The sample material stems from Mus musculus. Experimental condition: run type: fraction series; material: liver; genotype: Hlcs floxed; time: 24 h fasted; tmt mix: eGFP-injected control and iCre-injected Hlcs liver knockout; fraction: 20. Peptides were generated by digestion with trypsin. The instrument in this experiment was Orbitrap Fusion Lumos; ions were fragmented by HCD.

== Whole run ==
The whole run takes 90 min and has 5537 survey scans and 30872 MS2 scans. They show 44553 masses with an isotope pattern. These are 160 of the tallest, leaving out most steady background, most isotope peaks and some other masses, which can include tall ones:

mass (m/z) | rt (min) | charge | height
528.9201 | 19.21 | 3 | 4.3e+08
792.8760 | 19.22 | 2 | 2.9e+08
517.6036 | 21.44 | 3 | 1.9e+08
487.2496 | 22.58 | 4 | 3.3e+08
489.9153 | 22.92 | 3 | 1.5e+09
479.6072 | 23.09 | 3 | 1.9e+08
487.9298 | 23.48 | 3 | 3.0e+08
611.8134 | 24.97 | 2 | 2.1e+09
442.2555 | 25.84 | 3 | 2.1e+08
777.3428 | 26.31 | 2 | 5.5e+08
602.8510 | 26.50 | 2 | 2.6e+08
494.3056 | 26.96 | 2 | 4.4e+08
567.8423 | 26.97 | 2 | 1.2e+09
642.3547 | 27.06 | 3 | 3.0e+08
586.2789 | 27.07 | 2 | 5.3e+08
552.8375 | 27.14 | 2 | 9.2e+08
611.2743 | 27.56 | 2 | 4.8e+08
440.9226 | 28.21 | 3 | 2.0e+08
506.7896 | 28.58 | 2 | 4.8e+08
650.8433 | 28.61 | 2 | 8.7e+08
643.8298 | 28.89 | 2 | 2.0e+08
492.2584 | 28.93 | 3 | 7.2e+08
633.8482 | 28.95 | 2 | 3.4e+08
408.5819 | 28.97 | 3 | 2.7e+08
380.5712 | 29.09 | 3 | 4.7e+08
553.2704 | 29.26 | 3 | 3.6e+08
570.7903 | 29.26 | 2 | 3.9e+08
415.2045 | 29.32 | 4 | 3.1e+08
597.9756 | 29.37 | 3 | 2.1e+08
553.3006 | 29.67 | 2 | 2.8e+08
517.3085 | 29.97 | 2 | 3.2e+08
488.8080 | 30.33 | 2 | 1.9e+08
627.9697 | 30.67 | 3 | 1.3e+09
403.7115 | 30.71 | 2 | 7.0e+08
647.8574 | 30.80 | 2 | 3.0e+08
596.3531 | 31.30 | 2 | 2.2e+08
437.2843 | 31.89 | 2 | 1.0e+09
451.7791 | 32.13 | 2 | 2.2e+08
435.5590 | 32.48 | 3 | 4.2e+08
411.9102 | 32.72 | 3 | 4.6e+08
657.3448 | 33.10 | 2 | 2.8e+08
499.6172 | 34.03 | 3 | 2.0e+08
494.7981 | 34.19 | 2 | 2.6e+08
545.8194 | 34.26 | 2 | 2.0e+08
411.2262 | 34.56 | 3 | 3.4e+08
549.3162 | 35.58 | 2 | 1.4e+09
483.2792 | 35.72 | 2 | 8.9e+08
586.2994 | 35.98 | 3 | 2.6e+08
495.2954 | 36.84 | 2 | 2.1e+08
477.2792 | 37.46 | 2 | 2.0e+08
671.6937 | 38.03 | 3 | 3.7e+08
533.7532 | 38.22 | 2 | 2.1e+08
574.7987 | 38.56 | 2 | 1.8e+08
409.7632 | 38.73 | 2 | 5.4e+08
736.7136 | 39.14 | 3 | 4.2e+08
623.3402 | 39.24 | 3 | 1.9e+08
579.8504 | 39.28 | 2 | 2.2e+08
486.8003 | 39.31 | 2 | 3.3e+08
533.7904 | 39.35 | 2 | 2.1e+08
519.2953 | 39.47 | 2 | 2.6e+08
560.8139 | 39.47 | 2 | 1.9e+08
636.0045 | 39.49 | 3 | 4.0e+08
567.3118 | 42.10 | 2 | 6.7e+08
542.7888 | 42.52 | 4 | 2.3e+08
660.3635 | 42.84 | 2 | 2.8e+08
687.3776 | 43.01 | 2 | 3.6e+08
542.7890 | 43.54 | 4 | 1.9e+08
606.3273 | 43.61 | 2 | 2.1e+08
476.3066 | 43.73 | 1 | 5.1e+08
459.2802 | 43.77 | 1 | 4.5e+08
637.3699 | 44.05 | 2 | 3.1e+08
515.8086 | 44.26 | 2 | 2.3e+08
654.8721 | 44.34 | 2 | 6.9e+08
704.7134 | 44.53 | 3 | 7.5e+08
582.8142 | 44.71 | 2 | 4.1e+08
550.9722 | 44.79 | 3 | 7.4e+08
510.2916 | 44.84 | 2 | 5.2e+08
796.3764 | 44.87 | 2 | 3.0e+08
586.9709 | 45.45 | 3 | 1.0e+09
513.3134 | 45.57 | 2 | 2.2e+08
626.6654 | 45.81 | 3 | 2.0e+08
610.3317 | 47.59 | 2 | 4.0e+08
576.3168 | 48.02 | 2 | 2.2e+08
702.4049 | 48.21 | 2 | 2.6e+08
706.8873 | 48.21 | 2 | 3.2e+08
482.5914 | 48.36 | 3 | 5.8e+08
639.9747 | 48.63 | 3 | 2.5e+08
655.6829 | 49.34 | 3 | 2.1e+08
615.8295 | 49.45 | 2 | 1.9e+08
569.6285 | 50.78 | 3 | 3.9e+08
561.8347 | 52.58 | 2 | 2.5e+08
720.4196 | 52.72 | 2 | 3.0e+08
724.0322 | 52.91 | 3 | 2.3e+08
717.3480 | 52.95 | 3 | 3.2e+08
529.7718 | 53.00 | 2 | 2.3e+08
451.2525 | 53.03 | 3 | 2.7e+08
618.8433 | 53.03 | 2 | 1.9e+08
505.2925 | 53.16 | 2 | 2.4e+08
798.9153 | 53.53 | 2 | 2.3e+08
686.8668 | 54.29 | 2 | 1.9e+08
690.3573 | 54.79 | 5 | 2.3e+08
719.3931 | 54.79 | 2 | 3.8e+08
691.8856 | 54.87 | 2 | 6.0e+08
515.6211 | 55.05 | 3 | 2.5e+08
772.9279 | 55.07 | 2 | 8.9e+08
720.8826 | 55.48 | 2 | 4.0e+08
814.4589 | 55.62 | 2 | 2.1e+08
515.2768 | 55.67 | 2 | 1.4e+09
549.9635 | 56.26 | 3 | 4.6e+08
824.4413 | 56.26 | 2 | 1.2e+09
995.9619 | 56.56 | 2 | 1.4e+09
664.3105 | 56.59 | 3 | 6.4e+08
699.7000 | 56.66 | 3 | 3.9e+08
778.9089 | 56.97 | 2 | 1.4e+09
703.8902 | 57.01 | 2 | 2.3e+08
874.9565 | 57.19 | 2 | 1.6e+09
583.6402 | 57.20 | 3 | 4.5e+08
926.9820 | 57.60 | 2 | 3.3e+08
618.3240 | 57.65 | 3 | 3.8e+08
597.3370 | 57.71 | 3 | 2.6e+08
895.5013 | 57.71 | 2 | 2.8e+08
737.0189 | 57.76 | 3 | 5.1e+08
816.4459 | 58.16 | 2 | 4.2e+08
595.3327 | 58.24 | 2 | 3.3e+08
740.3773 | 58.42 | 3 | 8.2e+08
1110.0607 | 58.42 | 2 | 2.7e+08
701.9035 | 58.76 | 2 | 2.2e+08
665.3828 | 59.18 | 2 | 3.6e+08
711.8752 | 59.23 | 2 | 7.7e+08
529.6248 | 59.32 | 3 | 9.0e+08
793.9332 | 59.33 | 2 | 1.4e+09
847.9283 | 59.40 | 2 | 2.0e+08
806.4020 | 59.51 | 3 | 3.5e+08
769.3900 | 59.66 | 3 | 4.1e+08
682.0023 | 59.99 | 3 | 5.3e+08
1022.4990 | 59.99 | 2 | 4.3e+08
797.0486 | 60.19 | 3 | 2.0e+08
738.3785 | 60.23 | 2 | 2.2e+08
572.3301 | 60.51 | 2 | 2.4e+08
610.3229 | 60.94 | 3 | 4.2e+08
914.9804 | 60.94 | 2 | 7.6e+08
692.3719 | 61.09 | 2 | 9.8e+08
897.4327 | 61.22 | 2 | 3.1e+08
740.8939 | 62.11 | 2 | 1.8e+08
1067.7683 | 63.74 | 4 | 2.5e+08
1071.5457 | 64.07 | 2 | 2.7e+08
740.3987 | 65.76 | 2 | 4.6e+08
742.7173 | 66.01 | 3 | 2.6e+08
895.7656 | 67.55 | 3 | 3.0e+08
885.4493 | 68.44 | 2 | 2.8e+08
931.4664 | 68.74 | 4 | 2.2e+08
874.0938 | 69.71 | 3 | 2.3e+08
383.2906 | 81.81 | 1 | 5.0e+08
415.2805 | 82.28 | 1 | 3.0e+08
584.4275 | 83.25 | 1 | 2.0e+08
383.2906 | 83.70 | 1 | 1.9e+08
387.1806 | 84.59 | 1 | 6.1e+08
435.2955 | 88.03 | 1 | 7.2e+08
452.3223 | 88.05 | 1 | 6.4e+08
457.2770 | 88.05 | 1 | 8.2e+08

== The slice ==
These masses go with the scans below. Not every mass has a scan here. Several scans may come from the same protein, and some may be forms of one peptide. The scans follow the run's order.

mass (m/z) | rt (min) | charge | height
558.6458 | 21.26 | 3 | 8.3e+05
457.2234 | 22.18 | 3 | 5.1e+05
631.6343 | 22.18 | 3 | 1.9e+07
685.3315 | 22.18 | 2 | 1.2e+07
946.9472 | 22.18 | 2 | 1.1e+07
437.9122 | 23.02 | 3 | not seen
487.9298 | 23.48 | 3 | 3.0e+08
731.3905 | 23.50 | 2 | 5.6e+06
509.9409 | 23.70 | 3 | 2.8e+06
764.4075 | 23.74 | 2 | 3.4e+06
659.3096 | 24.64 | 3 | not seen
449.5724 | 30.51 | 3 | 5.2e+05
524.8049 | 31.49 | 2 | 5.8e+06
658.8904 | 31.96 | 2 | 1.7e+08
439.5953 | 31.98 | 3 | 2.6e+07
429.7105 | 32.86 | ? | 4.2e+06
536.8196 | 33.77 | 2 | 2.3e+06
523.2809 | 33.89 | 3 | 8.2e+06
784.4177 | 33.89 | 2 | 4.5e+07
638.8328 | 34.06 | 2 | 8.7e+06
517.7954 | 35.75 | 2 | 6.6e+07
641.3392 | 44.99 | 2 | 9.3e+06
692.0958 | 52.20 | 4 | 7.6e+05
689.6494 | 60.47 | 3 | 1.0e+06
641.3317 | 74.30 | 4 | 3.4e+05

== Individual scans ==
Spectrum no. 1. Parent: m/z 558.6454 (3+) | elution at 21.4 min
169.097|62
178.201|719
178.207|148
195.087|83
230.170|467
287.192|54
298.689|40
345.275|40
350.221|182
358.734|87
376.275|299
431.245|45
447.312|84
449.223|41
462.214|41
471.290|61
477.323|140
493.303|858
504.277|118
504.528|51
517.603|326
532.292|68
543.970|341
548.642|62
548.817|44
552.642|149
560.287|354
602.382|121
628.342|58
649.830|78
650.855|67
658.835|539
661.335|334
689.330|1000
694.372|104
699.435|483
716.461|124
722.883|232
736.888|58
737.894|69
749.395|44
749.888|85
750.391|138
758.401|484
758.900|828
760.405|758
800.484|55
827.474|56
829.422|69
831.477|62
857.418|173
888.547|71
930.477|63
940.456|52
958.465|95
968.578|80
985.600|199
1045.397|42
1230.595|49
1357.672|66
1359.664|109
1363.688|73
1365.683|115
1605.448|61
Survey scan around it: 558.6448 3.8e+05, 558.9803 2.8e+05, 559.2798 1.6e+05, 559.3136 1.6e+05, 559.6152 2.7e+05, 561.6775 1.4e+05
Candidate peptides:
#1 [TMT6plex]-GSGEEPATPSRK[TMT6plex] (prob. 99%)
Fragment assignments:
  376.275 y(1)
  716.461 y(4)
  358.734 y(4)²⁺
  888.547 y(6)
  985.600 y(7)
  493.303 y(7)²⁺
  650.855 y(10)²⁺
  694.372 y(11)²⁺
  287.192 b(1)
  431.245 b(3)
  560.287 b(4)
  689.330 b(5)
  857.418 b(7)
  958.465 b(8)
  649.830 b(11)²⁺
  602.382 y(3)-NH3
  699.435 y(4)-NH3
  350.221 y(4)-NH3²⁺
  800.484 y(5)-NH3
  968.578 y(7)-NH3
  548.817 y(8)-H2O²⁺
  940.456 b(8)-H2O
  532.292 a(4)
  661.335 a(5)
  829.422 a(7)
  930.477 a(8)
  552.642 precursor-H2O³⁺
  230.170 cleaved tag

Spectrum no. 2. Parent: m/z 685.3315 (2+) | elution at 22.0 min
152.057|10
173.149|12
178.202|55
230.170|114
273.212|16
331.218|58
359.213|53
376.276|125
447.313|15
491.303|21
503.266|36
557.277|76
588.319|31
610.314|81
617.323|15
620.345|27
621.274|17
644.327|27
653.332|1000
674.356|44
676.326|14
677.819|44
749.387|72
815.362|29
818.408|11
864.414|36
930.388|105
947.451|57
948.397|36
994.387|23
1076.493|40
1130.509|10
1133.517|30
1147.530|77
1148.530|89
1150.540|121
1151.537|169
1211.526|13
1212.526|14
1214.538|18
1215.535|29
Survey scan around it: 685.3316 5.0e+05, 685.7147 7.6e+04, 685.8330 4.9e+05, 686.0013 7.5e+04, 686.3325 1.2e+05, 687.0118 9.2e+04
Candidate peptides:
#1 [TMT6plex]-EM[Oxidation]DEEDK[TMT6plex] (prob. 99%)
Fragment assignments:
  376.276 y(1)
  491.303 y(2)
  620.345 y(3)
  749.387 y(4)
  864.414 y(5)
  359.213 b(1)
  621.274 b(3)
  994.387 b(6)
  947.451 y(6)-CH4SO
  557.277 b(3)-CH4SO
  815.362 b(5)-CH4SO
  930.388 b(6)-CH4SO
  331.218 a(1)
  653.332 precursor-CH4SO²⁺
  676.326 precursor-H2O²⁺
  230.170 cleaved tag

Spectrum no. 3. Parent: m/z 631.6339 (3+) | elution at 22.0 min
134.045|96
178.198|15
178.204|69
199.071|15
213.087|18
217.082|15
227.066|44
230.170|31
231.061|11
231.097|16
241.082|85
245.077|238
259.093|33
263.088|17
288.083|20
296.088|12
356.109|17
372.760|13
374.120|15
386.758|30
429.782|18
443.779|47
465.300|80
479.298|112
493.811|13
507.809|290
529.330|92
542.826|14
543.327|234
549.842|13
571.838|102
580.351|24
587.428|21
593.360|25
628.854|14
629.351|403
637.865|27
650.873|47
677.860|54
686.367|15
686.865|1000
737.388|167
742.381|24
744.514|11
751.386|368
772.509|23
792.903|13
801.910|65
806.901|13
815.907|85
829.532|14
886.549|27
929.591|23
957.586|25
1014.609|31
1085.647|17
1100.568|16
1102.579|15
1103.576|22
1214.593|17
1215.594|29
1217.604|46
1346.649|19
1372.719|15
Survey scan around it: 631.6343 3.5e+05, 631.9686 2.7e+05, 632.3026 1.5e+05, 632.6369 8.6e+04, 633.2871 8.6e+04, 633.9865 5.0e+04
Candidate peptides:
#1 [TMT6plex]-K[TMT6plex]GQGGAGAGDDEEED (prob. 99%)
Fragment assignments:
  134.045 y(1)
  263.088 y(2)
  587.428 b(1)
  772.509 b(3)
  386.758 b(3)²⁺
  829.532 b(4)
  886.549 b(5)
  443.779 b(5)²⁺
  957.586 b(6)
  479.298 b(6)²⁺
  1014.609 b(7)
  507.809 b(7)²⁺
  1085.647 b(8)
  543.327 b(8)²⁺
  571.838 b(9)²⁺
  629.351 b(10)²⁺
  1372.719 b(11)
  686.865 b(11)²⁺
  751.386 b(12)²⁺
  815.907 b(13)²⁺
  245.077 y(2)-H2O
  374.120 y(3)-H2O
  677.860 b(11)-H2O²⁺
  742.381 b(12)-H2O²⁺
  806.901 b(13)-H2O²⁺
  744.514 a(3)
  929.591 a(6)
  231.061 internal-DD
  231.097 internal-EE-CO
  241.082 internal-EE-H2O
  259.093 internal-EE
  288.083 internal-GDD
  230.170 cleaved tag

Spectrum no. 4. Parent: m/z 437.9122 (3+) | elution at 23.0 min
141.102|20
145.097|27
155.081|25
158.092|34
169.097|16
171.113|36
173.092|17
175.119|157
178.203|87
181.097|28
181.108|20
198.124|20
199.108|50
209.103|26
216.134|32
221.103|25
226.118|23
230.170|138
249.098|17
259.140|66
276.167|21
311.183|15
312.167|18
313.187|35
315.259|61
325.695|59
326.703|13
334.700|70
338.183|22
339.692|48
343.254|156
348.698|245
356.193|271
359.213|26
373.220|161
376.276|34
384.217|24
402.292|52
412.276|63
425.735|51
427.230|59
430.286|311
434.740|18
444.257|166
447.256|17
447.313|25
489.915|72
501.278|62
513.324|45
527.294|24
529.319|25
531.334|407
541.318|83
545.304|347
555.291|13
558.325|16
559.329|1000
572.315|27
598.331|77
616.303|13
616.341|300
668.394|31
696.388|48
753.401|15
Candidate peptides:
#1 [TMT6plex]-LSEHATAPTR (prob. 99%)
Fragment assignments:
  175.119 y(1)
  276.167 y(2)
  373.220 y(3)
  444.257 y(4)
  545.304 y(5)
  616.341 y(6)
  753.401 y(7)
  343.254 b(1)
  430.286 b(2)
  559.329 b(3)
  696.388 b(4)
  348.698 b(4)²⁺
  384.217 b(5)²⁺
  434.740 b(6)²⁺
  158.092 y(1)-NH3
  259.140 y(2)-NH3
  356.193 y(3)-NH3
  427.230 y(4)-NH3
  527.294 y(5)-H2O
  598.331 y(6)-H2O
  412.276 b(2)-H2O
  541.318 b(3)-H2O
  339.692 b(4)-H2O²⁺
  425.735 b(6)-H2O²⁺
  315.259 a(1)
  402.292 a(2)
  531.334 a(3)
  668.394 a(4)
  141.102 internal-AP-CO
  145.097 internal-AT-CO
  155.081 internal-AT-H2O
  169.097 internal-AP
  171.113 internal-PT-CO
  173.092 internal-AT
  181.097 internal-PT-H2O
  181.108 internal-HA-CO
  199.108 internal-PT
  209.103 internal-HA
  230.170 cleaved tag

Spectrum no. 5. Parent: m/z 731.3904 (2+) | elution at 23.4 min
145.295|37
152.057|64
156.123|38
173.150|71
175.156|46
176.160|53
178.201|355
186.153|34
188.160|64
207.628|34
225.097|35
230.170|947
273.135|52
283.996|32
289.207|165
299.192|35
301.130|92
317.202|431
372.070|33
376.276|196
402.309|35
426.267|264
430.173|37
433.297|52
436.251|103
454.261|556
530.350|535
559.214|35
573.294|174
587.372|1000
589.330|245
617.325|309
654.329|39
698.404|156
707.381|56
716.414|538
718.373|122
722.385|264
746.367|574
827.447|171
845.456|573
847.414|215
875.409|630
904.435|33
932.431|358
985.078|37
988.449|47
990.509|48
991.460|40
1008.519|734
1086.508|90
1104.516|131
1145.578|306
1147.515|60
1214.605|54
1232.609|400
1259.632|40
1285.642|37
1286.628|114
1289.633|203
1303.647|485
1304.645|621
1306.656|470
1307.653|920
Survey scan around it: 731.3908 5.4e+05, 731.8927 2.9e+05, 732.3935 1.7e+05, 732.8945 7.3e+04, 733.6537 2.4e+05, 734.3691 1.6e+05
Candidate peptides:
#1 [TMT6plex]-SHYEEGPGK[TMT6plex] (prob. 99%)
Fragment assignments:
  376.276 y(1)
  433.297 y(2)
  530.350 y(3)
  587.372 y(4)
  716.414 y(5)
  845.456 y(6)
  1008.519 y(7)
  1145.578 y(8)
  573.294 y(8)²⁺
  317.202 b(1)
  454.261 b(2)
  617.325 b(3)
  746.367 b(4)
  875.409 b(5)
  932.431 b(6)
  1086.508 b(8)
  698.404 y(5)-H2O
  827.447 y(6)-H2O
  990.509 y(7)-H2O
  436.251 b(2)-H2O
  289.207 a(1)
  426.267 a(2)
  589.330 a(3)
  718.373 a(4)
  847.414 a(5)
  904.435 a(6)
  722.385 precursor-H2O²⁺
  273.135 internal-HY-CO
  301.130 internal-HY
  430.173 internal-HYE
  559.214 internal-HYEE
  230.170 cleaved tag

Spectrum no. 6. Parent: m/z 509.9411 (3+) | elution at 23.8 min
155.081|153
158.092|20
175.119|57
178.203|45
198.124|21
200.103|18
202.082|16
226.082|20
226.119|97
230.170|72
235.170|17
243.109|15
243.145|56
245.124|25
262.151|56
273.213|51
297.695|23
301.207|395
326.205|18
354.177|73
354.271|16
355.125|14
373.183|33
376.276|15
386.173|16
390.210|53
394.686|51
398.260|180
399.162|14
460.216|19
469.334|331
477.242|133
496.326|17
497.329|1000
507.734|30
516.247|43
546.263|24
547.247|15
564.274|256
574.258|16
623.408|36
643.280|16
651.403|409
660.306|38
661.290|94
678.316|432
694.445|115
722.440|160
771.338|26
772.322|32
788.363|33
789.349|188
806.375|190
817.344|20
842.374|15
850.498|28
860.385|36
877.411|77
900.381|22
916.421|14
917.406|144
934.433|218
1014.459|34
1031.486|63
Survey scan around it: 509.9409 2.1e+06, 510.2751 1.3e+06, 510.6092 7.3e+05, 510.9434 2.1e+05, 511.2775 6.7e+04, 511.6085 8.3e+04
Candidate peptides:
#1 [TMT6plex]-APVPGAQNSSQSR (prob. 99%)
Fragment assignments:
  175.119 y(1)
  262.151 y(2)
  390.210 y(3)
  477.242 y(4)
  564.274 y(5)
  678.316 y(6)
  806.375 y(7)
  877.411 y(8)
  934.433 y(9)
  1031.486 y(10)
  516.247 y(10)²⁺
  301.207 b(1)
  398.260 b(2)
  497.329 b(3)
  651.403 b(5)
  722.440 b(6)
  850.498 b(7)
  158.092 y(1)-NH3
  245.124 y(2)-NH3
  373.183 y(3)-NH3
  460.216 y(4)-NH3
  546.263 y(5)-H2O
  547.247 y(5)-NH3
  660.306 y(6)-H2O
  661.290 y(6)-NH3
  788.363 y(7)-H2O
  789.349 y(7)-NH3
  394.686 y(7)-H2O²⁺
  860.385 y(8)-NH3
  916.421 y(9)-H2O
  917.406 y(9)-NH3
  1014.459 y(10)-NH3
  507.734 y(10)-NH3²⁺
  273.213 a(1)
  469.334 a(3)
  623.408 a(5)
  694.445 a(6)
  155.081 internal-PG
  200.103 internal-AQ
  202.082 internal-NS
  226.119 internal-PGA
  243.109 internal-QN
  354.177 internal-PGAQ
  230.170 cleaved tag

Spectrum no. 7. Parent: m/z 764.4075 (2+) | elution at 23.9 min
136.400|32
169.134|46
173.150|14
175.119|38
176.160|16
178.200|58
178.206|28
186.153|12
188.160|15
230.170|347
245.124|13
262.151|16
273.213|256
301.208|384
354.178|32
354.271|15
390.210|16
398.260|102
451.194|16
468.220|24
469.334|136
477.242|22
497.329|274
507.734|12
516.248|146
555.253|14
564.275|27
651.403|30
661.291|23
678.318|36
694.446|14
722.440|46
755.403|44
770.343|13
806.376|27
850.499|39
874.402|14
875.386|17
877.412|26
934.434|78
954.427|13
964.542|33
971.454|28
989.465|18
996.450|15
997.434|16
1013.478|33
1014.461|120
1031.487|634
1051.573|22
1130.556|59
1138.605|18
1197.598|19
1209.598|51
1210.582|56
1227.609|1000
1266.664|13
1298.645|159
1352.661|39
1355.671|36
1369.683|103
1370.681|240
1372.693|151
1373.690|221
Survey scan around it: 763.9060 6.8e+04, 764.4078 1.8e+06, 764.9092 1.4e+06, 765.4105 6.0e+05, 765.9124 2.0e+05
Same neutral mass as scan 6, in a different charge state and at about the same time. Recurring here: that scan's y(4), y(5), y(6), y(7), y(8), y(9), y(10) and y(10)²⁺.
Candidate peptides:
#1 [TMT6plex]-APVPGAQNSSQSR (prob. 99%)
Fragment assignments:
  175.119 y(1)
  262.151 y(2)
  390.210 y(3)
  477.242 y(4)
  564.275 y(5)
  678.318 y(6)
  806.376 y(7)
  877.412 y(8)
  934.434 y(9)
  1031.487 y(10)
  516.248 y(10)²⁺
  1130.556 y(11)
  1227.609 y(12)
  301.208 b(1)
  398.260 b(2)
  497.329 b(3)
  651.403 b(5)
  722.440 b(6)
  850.499 b(7)
  964.542 b(8)
  1051.573 b(9)
  1138.605 b(10)
  1266.664 b(11)
  245.124 y(2)-NH3
  661.291 y(6)-NH3
  1013.478 y(10)-H2O
  1014.461 y(10)-NH3
  507.734 y(10)-NH3²⁺
  1209.598 y(12)-H2O
  1210.582 y(12)-NH3
  273.213 a(1)
  469.334 a(3)
  694.446 a(6)
  755.403 precursor-H2O²⁺
  354.178 internal-PGAQ
  468.220 internal-PGAQN
  555.253 internal-PGAQNS
  230.170 cleaved tag

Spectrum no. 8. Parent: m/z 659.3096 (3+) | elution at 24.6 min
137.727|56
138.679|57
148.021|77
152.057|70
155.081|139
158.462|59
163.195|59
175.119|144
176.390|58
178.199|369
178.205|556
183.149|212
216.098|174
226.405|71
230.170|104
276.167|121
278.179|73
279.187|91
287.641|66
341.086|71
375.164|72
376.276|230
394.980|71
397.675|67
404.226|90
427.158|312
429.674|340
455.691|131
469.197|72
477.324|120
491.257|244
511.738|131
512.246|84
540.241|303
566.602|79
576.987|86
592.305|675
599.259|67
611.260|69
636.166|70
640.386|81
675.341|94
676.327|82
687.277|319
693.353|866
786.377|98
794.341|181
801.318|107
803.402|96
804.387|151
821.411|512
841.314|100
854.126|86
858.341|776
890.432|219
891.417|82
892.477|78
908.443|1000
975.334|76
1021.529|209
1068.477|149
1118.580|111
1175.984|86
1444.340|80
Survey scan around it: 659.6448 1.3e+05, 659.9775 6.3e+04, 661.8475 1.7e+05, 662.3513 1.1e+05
Candidate peptides:
#1 DSSHLM[Oxidation]NGPISQTTSQTR (prob. 99%)
Fragment assignments:
  175.119 y(1)
  276.167 y(2)
  404.226 y(3)
  491.257 y(4)
  592.305 y(5)
  693.353 y(6)
  821.411 y(7)
  908.443 y(8)
  1021.529 y(9)
  1118.580 y(10)
  427.158 b(4)
  540.241 b(5)
  687.277 b(6)
  801.318 b(7)
  858.341 b(8)
  429.674 b(8)²⁺
  1068.477 b(10)
  675.341 y(6)-H2O
  676.327 y(6)-NH3
  803.402 y(7)-H2O
  804.387 y(7)-NH3
  890.432 y(8)-H2O
  891.417 y(8)-NH3
  794.341 b(8)-CH4SO
  841.314 b(8)-NH3
  469.197 b(9)-H2O²⁺
  512.246 a(5)
  155.081 internal-GP
  216.098 internal-SQ

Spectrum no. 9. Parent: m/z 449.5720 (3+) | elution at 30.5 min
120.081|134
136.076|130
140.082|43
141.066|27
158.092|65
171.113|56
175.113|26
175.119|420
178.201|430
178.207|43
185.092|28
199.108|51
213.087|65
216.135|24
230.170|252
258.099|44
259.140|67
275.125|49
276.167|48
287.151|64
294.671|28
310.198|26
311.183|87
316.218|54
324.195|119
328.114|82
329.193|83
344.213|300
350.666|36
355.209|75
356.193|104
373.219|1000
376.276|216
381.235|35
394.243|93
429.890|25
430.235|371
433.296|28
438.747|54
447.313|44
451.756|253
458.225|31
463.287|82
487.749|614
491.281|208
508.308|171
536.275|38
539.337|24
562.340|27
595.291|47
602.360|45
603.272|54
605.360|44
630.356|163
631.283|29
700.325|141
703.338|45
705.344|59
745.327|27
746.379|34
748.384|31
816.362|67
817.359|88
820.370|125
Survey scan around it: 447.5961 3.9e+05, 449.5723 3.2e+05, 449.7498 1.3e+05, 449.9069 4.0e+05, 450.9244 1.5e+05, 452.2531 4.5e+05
Candidate peptides:
#1 [TMT6plex]-NFRPDDPTR (prob. 99%)
Fragment assignments:
  175.119 y(1)
  276.167 y(2)
  373.219 y(3)
  603.272 y(5)
  700.325 y(6)
  350.666 y(6)²⁺
  344.213 b(1)
  491.281 b(2)
  324.195 b(3)²⁺
  430.235 b(5)²⁺
  487.749 b(6)²⁺
  536.275 b(7)²⁺
  158.092 y(1)-NH3
  259.140 y(2)-NH3
  355.209 y(3)-H2O
  356.193 y(3)-NH3
  630.356 b(3)-NH3
  316.218 a(1)
  463.287 a(2)
  171.113 internal-PT-CO
  185.092 internal-PD-CO
  199.108 internal-PT
  213.087 internal-PD
  328.114 internal-PDD
  120.081 immonium F
  230.170 cleaved tag

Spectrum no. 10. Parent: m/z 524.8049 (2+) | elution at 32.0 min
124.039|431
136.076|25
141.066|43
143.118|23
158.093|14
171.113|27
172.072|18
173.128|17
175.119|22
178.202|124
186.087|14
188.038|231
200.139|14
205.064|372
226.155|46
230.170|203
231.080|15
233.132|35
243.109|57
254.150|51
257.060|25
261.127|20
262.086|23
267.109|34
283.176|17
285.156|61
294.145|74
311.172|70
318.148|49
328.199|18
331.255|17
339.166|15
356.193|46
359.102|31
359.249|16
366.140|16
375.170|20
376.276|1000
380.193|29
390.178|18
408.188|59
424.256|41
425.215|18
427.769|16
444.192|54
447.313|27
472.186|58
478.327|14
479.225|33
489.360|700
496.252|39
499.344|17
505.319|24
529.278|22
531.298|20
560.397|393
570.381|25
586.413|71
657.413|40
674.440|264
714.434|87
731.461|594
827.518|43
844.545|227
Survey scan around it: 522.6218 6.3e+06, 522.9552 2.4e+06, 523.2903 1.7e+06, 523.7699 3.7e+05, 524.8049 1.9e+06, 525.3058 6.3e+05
Candidate peptides:
#1 GM[Oxidation]LGNAIK[TMT6plex] (prob. 99%)
Fragment assignments:
  376.276 y(1)
  489.360 y(2)
  560.397 y(3)
  674.440 y(4)
  731.461 y(5)
  844.545 y(6)
  205.064 b(2)
  318.148 b(3)
  375.170 b(4)
  359.249 y(1)-NH3
  657.413 y(4)-NH3
  714.434 y(5)-NH3
  827.518 y(6)-NH3
  141.066 b(2)-CH4SO
  254.150 b(3)-CH4SO
  311.172 b(4)-CH4SO
  425.215 b(5)-CH4SO
  472.186 b(5)-NH3
  496.252 b(6)-CH4SO
  143.118 internal-LG-CO
  158.093 internal-NA-CO
  171.113 internal-LG
  172.072 internal-GN
  186.087 internal-NA
  233.132 internal-M[Oxidation]L-CO
  243.109 internal-GNA
  261.127 internal-M[Oxidation]L
  285.156 internal-LGN
  356.193 internal-LGNA
  230.170 cleaved tag

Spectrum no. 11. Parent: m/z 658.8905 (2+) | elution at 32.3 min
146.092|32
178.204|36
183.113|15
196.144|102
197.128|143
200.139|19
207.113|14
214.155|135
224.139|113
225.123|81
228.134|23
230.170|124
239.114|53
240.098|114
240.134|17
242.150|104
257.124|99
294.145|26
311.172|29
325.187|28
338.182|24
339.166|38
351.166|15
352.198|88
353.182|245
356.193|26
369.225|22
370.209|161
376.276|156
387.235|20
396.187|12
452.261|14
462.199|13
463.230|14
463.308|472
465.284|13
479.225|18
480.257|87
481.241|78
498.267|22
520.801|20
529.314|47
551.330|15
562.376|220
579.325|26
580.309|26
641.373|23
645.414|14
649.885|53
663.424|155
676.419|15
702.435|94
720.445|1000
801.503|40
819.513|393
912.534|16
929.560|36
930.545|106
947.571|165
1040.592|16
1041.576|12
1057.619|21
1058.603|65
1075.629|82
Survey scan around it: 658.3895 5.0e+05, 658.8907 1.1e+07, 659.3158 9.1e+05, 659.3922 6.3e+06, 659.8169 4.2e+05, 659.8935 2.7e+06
Candidate peptides:
#1 QLQQVGTVSK[TMT6plex] (prob. 99%)
Fragment assignments:
  376.276 y(1)
  463.308 y(2)
  562.376 y(3)
  663.424 y(4)
  720.445 y(5)
  819.513 y(6)
  947.571 y(7)
  1075.629 y(8)
  242.150 b(2)
  370.209 b(3)
  498.267 b(4)
  645.414 y(4)-H2O
  702.435 y(5)-H2O
  801.503 y(6)-H2O
  929.560 y(7)-H2O
  930.545 y(7)-NH3
  465.284 y(7)-H2O²⁺
  1057.619 y(8)-H2O
  1058.603 y(8)-NH3
  529.314 y(8)-H2O²⁺
  224.139 b(2)-H2O
  225.123 b(2)-NH3
  352.198 b(3)-H2O
  353.182 b(3)-NH3
  480.257 b(4)-H2O
  481.241 b(4)-NH3
  579.325 b(5)-H2O
  580.309 b(5)-NH3
  214.155 a(2)
  649.885 precursor-H2O²⁺
  200.139 internal-QV-CO
  228.134 internal-QV
  257.124 internal-QQ
  356.193 internal-QQV
  230.170 cleaved tag

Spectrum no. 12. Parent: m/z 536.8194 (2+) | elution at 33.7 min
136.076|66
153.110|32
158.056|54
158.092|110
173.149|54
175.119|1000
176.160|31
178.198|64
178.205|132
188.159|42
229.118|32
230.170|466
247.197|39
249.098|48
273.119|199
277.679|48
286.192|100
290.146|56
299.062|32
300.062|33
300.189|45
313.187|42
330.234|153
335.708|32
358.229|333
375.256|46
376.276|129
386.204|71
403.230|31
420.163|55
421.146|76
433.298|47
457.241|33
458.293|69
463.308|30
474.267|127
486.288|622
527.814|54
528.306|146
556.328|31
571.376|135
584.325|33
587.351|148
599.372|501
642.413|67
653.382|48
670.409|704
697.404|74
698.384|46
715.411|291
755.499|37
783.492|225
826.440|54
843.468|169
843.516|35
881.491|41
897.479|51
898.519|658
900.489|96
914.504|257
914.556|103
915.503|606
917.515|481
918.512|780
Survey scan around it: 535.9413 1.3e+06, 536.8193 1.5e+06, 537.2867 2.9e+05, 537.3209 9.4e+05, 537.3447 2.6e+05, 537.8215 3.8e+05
Candidate peptides:
#1 [TMT6plex]-QQIALDR (prob. 99%)
Fragment assignments:
  175.119 y(1)
  290.146 y(2)
  403.230 y(3)
  474.267 y(4)
  587.351 y(5)
  715.411 y(6)
  358.229 b(1)
  486.288 b(2)
  599.372 b(3)
  670.409 b(4)
  783.492 b(5)
  898.519 b(6)
  158.092 y(1)-NH3
  273.119 y(2)-NH3
  386.204 y(3)-NH3
  457.241 y(4)-NH3
  697.404 y(6)-H2O
  698.384 y(6)-NH3
  653.382 b(4)-NH3
  881.491 b(6)-NH3
  330.234 a(1)
  458.293 a(2)
  571.376 a(3)
  642.413 a(4)
  755.499 a(5)
  527.814 precursor-H2O²⁺
  528.306 precursor-NH3²⁺
  229.118 internal-LD
  313.187 internal-QIA
  230.170 cleaved tag

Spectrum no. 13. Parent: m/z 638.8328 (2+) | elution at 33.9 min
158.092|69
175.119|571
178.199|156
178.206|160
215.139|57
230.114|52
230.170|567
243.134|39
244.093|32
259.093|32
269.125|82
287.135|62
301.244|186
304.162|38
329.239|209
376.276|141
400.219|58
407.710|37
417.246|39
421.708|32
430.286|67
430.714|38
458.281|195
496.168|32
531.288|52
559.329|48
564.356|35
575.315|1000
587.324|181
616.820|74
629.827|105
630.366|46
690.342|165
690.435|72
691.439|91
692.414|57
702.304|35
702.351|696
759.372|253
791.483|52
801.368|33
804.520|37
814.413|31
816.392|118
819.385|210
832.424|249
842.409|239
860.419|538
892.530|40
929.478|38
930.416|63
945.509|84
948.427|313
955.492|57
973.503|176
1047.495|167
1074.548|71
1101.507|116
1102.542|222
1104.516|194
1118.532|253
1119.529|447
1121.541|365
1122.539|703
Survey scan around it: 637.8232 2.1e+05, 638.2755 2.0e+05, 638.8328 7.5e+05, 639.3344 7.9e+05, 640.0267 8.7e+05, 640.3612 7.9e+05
Candidate peptides:
#1 [TMT6plex]-VEEDGTLER (prob. 99%)
Fragment assignments:
  175.119 y(1)
  304.162 y(2)
  417.246 y(3)
  575.315 y(5)
  690.342 y(6)
  819.385 y(7)
  948.427 y(8)
  329.239 b(1)
  458.281 b(2)
  587.324 b(3)
  702.351 b(4)
  759.372 b(5)
  860.419 b(6)
  973.503 b(7)
  1102.542 b(8)
  158.092 y(1)-NH3
  287.135 y(2)-NH3
  400.219 y(3)-NH3
  801.368 y(7)-H2O
  930.416 y(8)-H2O
  842.409 b(6)-H2O
  955.492 b(7)-H2O
  301.244 a(1)
  430.286 a(2)
  559.329 a(3)
  832.424 a(6)
  945.509 a(7)
  1074.548 a(8)
  629.827 precursor-H2O²⁺
  215.139 internal-TL
  243.134 internal-LE
  259.093 internal-EE
  230.170 cleaved tag

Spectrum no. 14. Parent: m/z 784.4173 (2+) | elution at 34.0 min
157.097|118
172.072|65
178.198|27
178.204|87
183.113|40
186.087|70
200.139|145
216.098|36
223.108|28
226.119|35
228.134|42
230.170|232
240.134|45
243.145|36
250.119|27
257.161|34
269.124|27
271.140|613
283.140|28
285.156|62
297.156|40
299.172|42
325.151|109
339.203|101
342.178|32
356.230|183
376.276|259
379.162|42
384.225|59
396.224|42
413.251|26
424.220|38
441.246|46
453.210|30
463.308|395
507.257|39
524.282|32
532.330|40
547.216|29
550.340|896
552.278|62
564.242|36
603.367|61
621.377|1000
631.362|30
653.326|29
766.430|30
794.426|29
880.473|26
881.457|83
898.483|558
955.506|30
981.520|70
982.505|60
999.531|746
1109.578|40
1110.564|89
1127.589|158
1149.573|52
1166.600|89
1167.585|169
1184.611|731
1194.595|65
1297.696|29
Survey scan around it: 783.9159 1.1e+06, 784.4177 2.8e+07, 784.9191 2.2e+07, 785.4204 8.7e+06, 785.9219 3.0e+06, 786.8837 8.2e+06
Candidate peptides:
#1 VGNIGQTNYASSK[TMT6plex] (prob. 99%)
Fragment assignments:
  376.276 y(1)
  463.308 y(2)
  550.340 y(3)
  621.377 y(4)
  898.483 y(6)
  999.531 y(7)
  1127.589 y(8)
  1184.611 y(9)
  1297.696 y(10)
  157.097 b(2)
  271.140 b(3)
  384.225 b(4)
  441.246 b(5)
  532.330 y(3)-H2O
  603.367 y(4)-H2O
  766.430 y(5)-H2O
  880.473 y(6)-H2O
  881.457 y(6)-NH3
  981.520 y(7)-H2O
  982.505 y(7)-NH3
  1109.578 y(8)-H2O
  1110.564 y(8)-NH3
  1166.600 y(9)-H2O
  1167.585 y(9)-NH3
  424.220 b(5)-NH3
  552.278 b(6)-NH3
  653.326 b(7)-NH3
  243.145 a(3)
  356.230 a(4)
  413.251 a(5)
  172.072 internal-GN
  186.087 internal-GQ
  200.139 internal-NI-CO
  216.098 internal-TN
  228.134 internal-NI
  285.156 internal-GNI
  299.172 internal-IGQ
  342.178 internal-GNIG
  379.162 internal-TNY
  230.170 cleaved tag

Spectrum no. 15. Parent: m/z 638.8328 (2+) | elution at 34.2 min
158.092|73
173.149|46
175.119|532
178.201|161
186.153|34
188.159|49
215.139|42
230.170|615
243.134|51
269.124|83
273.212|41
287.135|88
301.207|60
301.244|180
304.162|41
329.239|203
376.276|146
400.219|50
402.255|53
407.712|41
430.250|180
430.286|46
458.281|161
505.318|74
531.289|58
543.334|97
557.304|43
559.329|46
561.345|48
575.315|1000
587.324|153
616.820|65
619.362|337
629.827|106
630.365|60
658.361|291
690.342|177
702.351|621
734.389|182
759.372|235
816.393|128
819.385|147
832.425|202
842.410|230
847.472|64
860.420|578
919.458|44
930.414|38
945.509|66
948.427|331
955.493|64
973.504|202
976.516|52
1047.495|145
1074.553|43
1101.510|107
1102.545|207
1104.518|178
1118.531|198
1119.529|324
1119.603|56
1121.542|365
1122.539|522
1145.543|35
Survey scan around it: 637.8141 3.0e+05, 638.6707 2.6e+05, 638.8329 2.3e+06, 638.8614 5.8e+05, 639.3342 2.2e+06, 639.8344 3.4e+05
The same precursor as scan 13 and at about the same time. The peaks in common include scan 13's b(7), b(8), y(1), y(2), y(5), y(6), y(7) and y(8).
Candidate peptides:
#1 [TMT6plex]-VEEDGTLER (prob. 99%)
Fragment assignments:
  175.119 y(1)
  304.162 y(2)
  575.315 y(5)
  690.342 y(6)
  819.385 y(7)
  948.427 y(8)
  329.239 b(1)
  458.281 b(2)
  587.324 b(3)
  702.351 b(4)
  759.372 b(5)
  860.420 b(6)
  973.504 b(7)
  1102.545 b(8)
  158.092 y(1)-NH3
  287.135 y(2)-NH3
  400.219 y(3)-NH3
  557.304 y(5)-H2O
  930.414 y(8)-H2O
  842.410 b(6)-H2O
  955.493 b(7)-H2O
  301.244 a(1)
  430.286 a(2)
  559.329 a(3)
  832.425 a(6)
  945.509 a(7)
  1074.553 a(8)
  629.827 precursor-H2O²⁺
  215.139 internal-TL
  243.134 internal-LE
  230.170 cleaved tag

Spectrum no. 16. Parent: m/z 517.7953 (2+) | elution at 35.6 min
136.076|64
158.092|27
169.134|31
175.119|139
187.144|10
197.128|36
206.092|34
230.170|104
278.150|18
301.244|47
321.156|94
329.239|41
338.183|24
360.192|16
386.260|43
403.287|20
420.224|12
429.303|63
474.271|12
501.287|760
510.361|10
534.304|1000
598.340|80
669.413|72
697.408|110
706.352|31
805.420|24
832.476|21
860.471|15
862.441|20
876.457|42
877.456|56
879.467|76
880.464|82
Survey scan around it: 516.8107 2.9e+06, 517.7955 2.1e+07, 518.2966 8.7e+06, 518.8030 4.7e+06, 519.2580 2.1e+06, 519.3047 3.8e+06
Candidate peptides:
#1 [TMT6plex]-VGDPVYR (prob. 99%)
Fragment assignments:
  175.119 y(1)
  338.183 y(2)
  534.304 y(4)
  706.352 y(6)
  329.239 b(1)
  386.260 b(2)
  501.287 b(3)
  598.340 b(4)
  697.408 b(5)
  860.471 b(6)
  158.092 y(1)-NH3
  321.156 y(2)-NH3
  420.224 y(3)-NH3
  301.244 a(1)
  669.413 a(5)
  832.476 a(6)
  169.134 internal-PV-CO
  197.128 internal-PV
  360.192 internal-PVY
  136.076 immonium Y
  230.170 cleaved tag

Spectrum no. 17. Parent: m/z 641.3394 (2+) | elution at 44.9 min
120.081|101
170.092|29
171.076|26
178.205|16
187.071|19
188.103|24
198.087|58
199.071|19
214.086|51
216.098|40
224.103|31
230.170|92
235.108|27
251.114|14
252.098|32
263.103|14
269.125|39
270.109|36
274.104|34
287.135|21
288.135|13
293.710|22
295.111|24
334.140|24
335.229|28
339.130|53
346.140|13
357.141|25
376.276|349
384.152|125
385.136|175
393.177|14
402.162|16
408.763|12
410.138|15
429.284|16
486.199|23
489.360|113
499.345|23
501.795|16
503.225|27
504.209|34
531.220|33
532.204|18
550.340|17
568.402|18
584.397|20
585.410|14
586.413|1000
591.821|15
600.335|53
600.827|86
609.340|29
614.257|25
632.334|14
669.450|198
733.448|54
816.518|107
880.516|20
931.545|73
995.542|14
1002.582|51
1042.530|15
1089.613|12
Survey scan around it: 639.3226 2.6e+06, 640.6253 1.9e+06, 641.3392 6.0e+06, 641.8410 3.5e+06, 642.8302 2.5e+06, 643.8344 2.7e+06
Candidate peptides:
#1 QSADFM[Oxidation]PLK[TMT6plex] (prob. 99%)
Fragment assignments:
  376.276 y(1)
  489.360 y(2)
  586.413 y(3)
  733.448 y(4)
  880.516 y(5)
  995.542 y(6)
  216.098 b(2)
  287.135 b(3)
  402.162 b(4)
  568.402 y(3)-H2O
  669.450 y(4)-CH4SO
  816.518 y(5)-CH4SO
  931.545 y(6)-CH4SO
  1002.582 y(7)-CH4SO
  1089.613 y(8)-CH4SO
  198.087 b(2)-H2O
  199.071 b(2)-NH3
  269.125 b(3)-H2O
  270.109 b(3)-NH3
  384.152 b(4)-H2O
  385.136 b(4)-NH3
  531.220 b(5)-H2O
  532.204 b(5)-NH3
  188.103 a(2)
  609.340 precursor-CH4SO²⁺
  632.334 precursor-H2O²⁺
  187.071 internal-AD
  235.108 internal-DF-CO
  263.103 internal-DF
  274.104 internal-SAD
  295.111 internal-FM[Oxidation]
  334.140 internal-ADF
  410.138 internal-DFM[Oxidation]
  120.081 immonium F
  230.170 cleaved tag

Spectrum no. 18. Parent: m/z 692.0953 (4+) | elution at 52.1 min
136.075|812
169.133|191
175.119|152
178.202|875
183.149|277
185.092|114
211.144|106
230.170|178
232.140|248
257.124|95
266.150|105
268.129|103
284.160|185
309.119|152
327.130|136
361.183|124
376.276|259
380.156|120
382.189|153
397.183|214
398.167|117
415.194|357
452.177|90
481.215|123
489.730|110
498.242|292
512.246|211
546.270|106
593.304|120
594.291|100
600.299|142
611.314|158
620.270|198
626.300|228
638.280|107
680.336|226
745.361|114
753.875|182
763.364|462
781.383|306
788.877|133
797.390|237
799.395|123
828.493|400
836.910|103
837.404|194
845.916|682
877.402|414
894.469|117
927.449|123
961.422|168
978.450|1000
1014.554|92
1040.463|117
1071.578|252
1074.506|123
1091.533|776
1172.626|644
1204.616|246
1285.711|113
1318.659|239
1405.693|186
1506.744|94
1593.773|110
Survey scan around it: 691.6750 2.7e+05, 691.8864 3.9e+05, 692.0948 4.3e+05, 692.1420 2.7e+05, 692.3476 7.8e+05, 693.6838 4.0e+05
Candidate peptides:
#1 QQSAPVSTLYPSTSNLLTNHQHEGR (prob. 99%)
Fragment assignments:
  175.119 y(1)
  232.140 y(2)
  361.183 y(3)
  498.242 y(4)
  626.300 y(5)
  763.364 y(6)
  877.402 y(7)
  978.450 y(8)
  489.730 y(8)²⁺
  1091.533 y(9)
  546.270 y(9)²⁺
  1204.616 y(10)
  1318.659 y(11)
  1405.693 y(12)
  1506.744 y(13)
  753.875 y(13)²⁺
  1593.773 y(14)
  797.390 y(14)²⁺
  845.916 y(15)²⁺
  927.449 y(16)²⁺
  257.124 b(2)
  415.194 b(4)
  512.246 b(5)
  611.314 b(6)
  799.395 b(8)
  481.215 y(4)-NH3
  961.422 y(8)-NH3
  1074.506 y(9)-NH3
  788.877 y(14)-NH3²⁺
  836.910 y(15)-H2O²⁺
  837.404 y(15)-NH3²⁺
  327.130 b(3)-NH3
  397.183 b(4)-H2O
  398.167 b(4)-NH3
  593.304 b(6)-H2O
  594.291 b(6)-NH3
  680.336 b(7)-H2O
  781.383 b(8)-H2O
  894.469 b(9)-H2O
  185.092 internal-PS
  266.150 internal-PVS-H2O
  284.160 internal-PVS
  600.299 internal-PSTSNL
  136.075 immonium Y

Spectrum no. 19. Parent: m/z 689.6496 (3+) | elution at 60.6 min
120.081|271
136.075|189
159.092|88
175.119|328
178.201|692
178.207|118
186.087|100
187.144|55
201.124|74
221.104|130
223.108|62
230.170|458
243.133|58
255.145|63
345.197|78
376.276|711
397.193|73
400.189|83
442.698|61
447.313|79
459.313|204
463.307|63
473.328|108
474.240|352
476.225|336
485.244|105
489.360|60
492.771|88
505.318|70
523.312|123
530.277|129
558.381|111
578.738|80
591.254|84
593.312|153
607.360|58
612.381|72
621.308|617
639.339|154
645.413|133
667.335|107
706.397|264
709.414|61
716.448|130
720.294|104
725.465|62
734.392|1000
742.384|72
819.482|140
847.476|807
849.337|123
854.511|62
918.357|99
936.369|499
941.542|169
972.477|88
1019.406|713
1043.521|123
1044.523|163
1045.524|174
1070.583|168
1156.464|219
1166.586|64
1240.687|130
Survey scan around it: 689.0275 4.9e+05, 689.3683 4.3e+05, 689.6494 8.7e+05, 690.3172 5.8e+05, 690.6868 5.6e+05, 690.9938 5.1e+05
Candidate peptides:
#1 [TMT6plex]-DEFLLHM[Oxidation]SEEDWDR (prob. 99%)
Fragment assignments:
  175.119 y(1)
  476.225 y(3)
  591.254 y(4)
  720.294 y(5)
  849.337 y(6)
  936.369 y(7)
  345.197 b(1)
  474.240 b(2)
  621.308 b(3)
  734.392 b(4)
  847.476 b(5)
  492.771 b(6)²⁺
  918.357 y(7)-H2O
  1019.406 y(8)-CH4SO
  1156.464 y(9)-CH4SO
  593.312 a(3)
  706.397 a(4)
  819.482 a(5)
  120.081 immonium F
  159.092 immonium W
  230.170 cleaved tag

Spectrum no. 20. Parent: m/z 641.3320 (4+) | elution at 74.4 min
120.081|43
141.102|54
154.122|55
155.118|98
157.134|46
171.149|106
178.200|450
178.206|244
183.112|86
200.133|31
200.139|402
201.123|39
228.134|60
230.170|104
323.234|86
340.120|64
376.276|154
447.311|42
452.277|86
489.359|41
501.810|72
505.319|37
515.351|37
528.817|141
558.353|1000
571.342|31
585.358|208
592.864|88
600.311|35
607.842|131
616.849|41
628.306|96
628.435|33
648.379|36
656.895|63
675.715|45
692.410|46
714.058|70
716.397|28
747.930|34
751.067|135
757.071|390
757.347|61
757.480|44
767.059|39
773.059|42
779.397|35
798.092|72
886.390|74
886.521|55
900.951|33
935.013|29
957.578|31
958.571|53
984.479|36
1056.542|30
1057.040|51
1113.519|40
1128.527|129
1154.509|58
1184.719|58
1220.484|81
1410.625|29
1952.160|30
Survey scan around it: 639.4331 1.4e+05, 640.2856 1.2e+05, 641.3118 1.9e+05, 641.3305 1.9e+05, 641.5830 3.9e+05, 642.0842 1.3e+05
Candidate peptides:
#1 [TMT6plex]-NTM[Oxidation]YMQN[Deamidated]TVSLEEELRK[TMT6plex] picked at isotope +1 (prob. 30%)
#2 [TMT6plex]-NTM[Oxidation]YMQ[Deamidated]NTVSLEEELRK[TMT6plex] picked at isotope +1 (prob. 5%)
Fragment assignments, assuming the first:
  376.276 y(1)
  323.234 y(3)²⁺
  452.277 y(5)²⁺
  616.849 y(8)²⁺
  886.390 b(5)
  515.351 y(2)-NH3
  628.435 y(3)-NH3
  757.480 y(4)-NH3
  886.521 y(5)-NH3
  607.842 y(8)-H2O²⁺
  230.170 cleaved tag

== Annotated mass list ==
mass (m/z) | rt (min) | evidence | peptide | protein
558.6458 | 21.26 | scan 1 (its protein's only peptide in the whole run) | [TMT6plex]-GSGEEPATPSRK[TMT6plex] | Rangap1 (rests on one peptide)
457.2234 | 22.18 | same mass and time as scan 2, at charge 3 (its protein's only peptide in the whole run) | [TMT6plex]-EM[Oxidation]DEEDK[TMT6plex] | Tma7 (rests on one peptide)
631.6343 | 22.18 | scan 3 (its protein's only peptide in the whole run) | [TMT6plex]-K[TMT6plex]GQGGAGAGDDEEED | Rps9 (rests on one peptide)
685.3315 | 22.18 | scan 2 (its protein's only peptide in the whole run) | [TMT6plex]-EM[Oxidation]DEEDK[TMT6plex] | Tma7 (rests on one peptide)
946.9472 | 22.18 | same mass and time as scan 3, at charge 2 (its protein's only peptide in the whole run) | [TMT6plex]-K[TMT6plex]GQGGAGAGDDEEED | Rps9 (rests on one peptide)
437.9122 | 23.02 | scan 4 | [TMT6plex]-LSEHATAPTR | Dut
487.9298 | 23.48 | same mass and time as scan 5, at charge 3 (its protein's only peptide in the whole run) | [TMT6plex]-SHYEEGPGK[TMT6plex] | Cox7c (rests on one peptide)
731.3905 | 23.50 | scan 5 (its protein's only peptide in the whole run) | [TMT6plex]-SHYEEGPGK[TMT6plex] | Cox7c (rests on one peptide)
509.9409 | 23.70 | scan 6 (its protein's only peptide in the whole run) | [TMT6plex]-APVPGAQNSSQSR | Stoml2 (rests on one peptide)
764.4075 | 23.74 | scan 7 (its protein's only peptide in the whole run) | [TMT6plex]-APVPGAQNSSQSR | Stoml2 (rests on one peptide)
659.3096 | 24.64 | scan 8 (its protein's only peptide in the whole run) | DSSHLM[Oxidation]NGPISQTTSQTR | Larp4b (rests on one peptide)
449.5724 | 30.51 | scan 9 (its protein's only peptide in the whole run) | [TMT6plex]-NFRPDDPTR | Dnm2 (rests on one peptide)
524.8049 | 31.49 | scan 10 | GM[Oxidation]LGNAIK[TMT6plex] | Gpx4
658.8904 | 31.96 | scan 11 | QLQQVGTVSK[TMT6plex] | Mtarc2
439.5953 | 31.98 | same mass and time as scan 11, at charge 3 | QLQQVGTVSK[TMT6plex] | Mtarc2
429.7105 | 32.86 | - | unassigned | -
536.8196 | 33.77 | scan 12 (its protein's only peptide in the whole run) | [TMT6plex]-QQIALDR | Ubxn4 (rests on one peptide)
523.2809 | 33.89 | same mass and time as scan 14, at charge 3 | VGNIGQTNYASSK[TMT6plex] | Hsd17b8
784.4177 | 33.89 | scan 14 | VGNIGQTNYASSK[TMT6plex] | Hsd17b8
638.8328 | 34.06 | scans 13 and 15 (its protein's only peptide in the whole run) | [TMT6plex]-VEEDGTLER | Slc6a13 (rests on one peptide)
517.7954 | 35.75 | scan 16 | [TMT6plex]-VGDPVYR | Mtarc2
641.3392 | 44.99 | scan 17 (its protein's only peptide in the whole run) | QSADFM[Oxidation]PLK[TMT6plex] | Coq8a (rests on one peptide)
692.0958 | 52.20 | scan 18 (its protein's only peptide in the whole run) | QQSAPVSTLYPSTSNLLTNHQHEGR | Stam (rests on one peptide)
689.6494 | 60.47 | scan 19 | [TMT6plex]-DEFLLHM[Oxidation]SEEDWDR | Hsd17b8
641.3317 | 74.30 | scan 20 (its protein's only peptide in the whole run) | [TMT6plex]-NTM[Oxidation]YMQN[Deamidated]TVSLEEELRK[TMT6plex] picked at isotope +1 (only a guess) | Hook3, if the peptide is right (rests on one peptide)

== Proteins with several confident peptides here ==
- Scans 11 and 16: 2 peptides of Mitochondrial amidoxime reducing component 2 (Mtarc2, Q922Q1). These scans cover residues 50-59 and 329-335 of its 338 residues.
- Scans 14 and 19: 2 peptides of (3R)-3-hydroxyacyl-CoA dehydrogenase (Hsd17b8, P50171). These scans cover residues 107-120 and 159-171 of its 259 residues.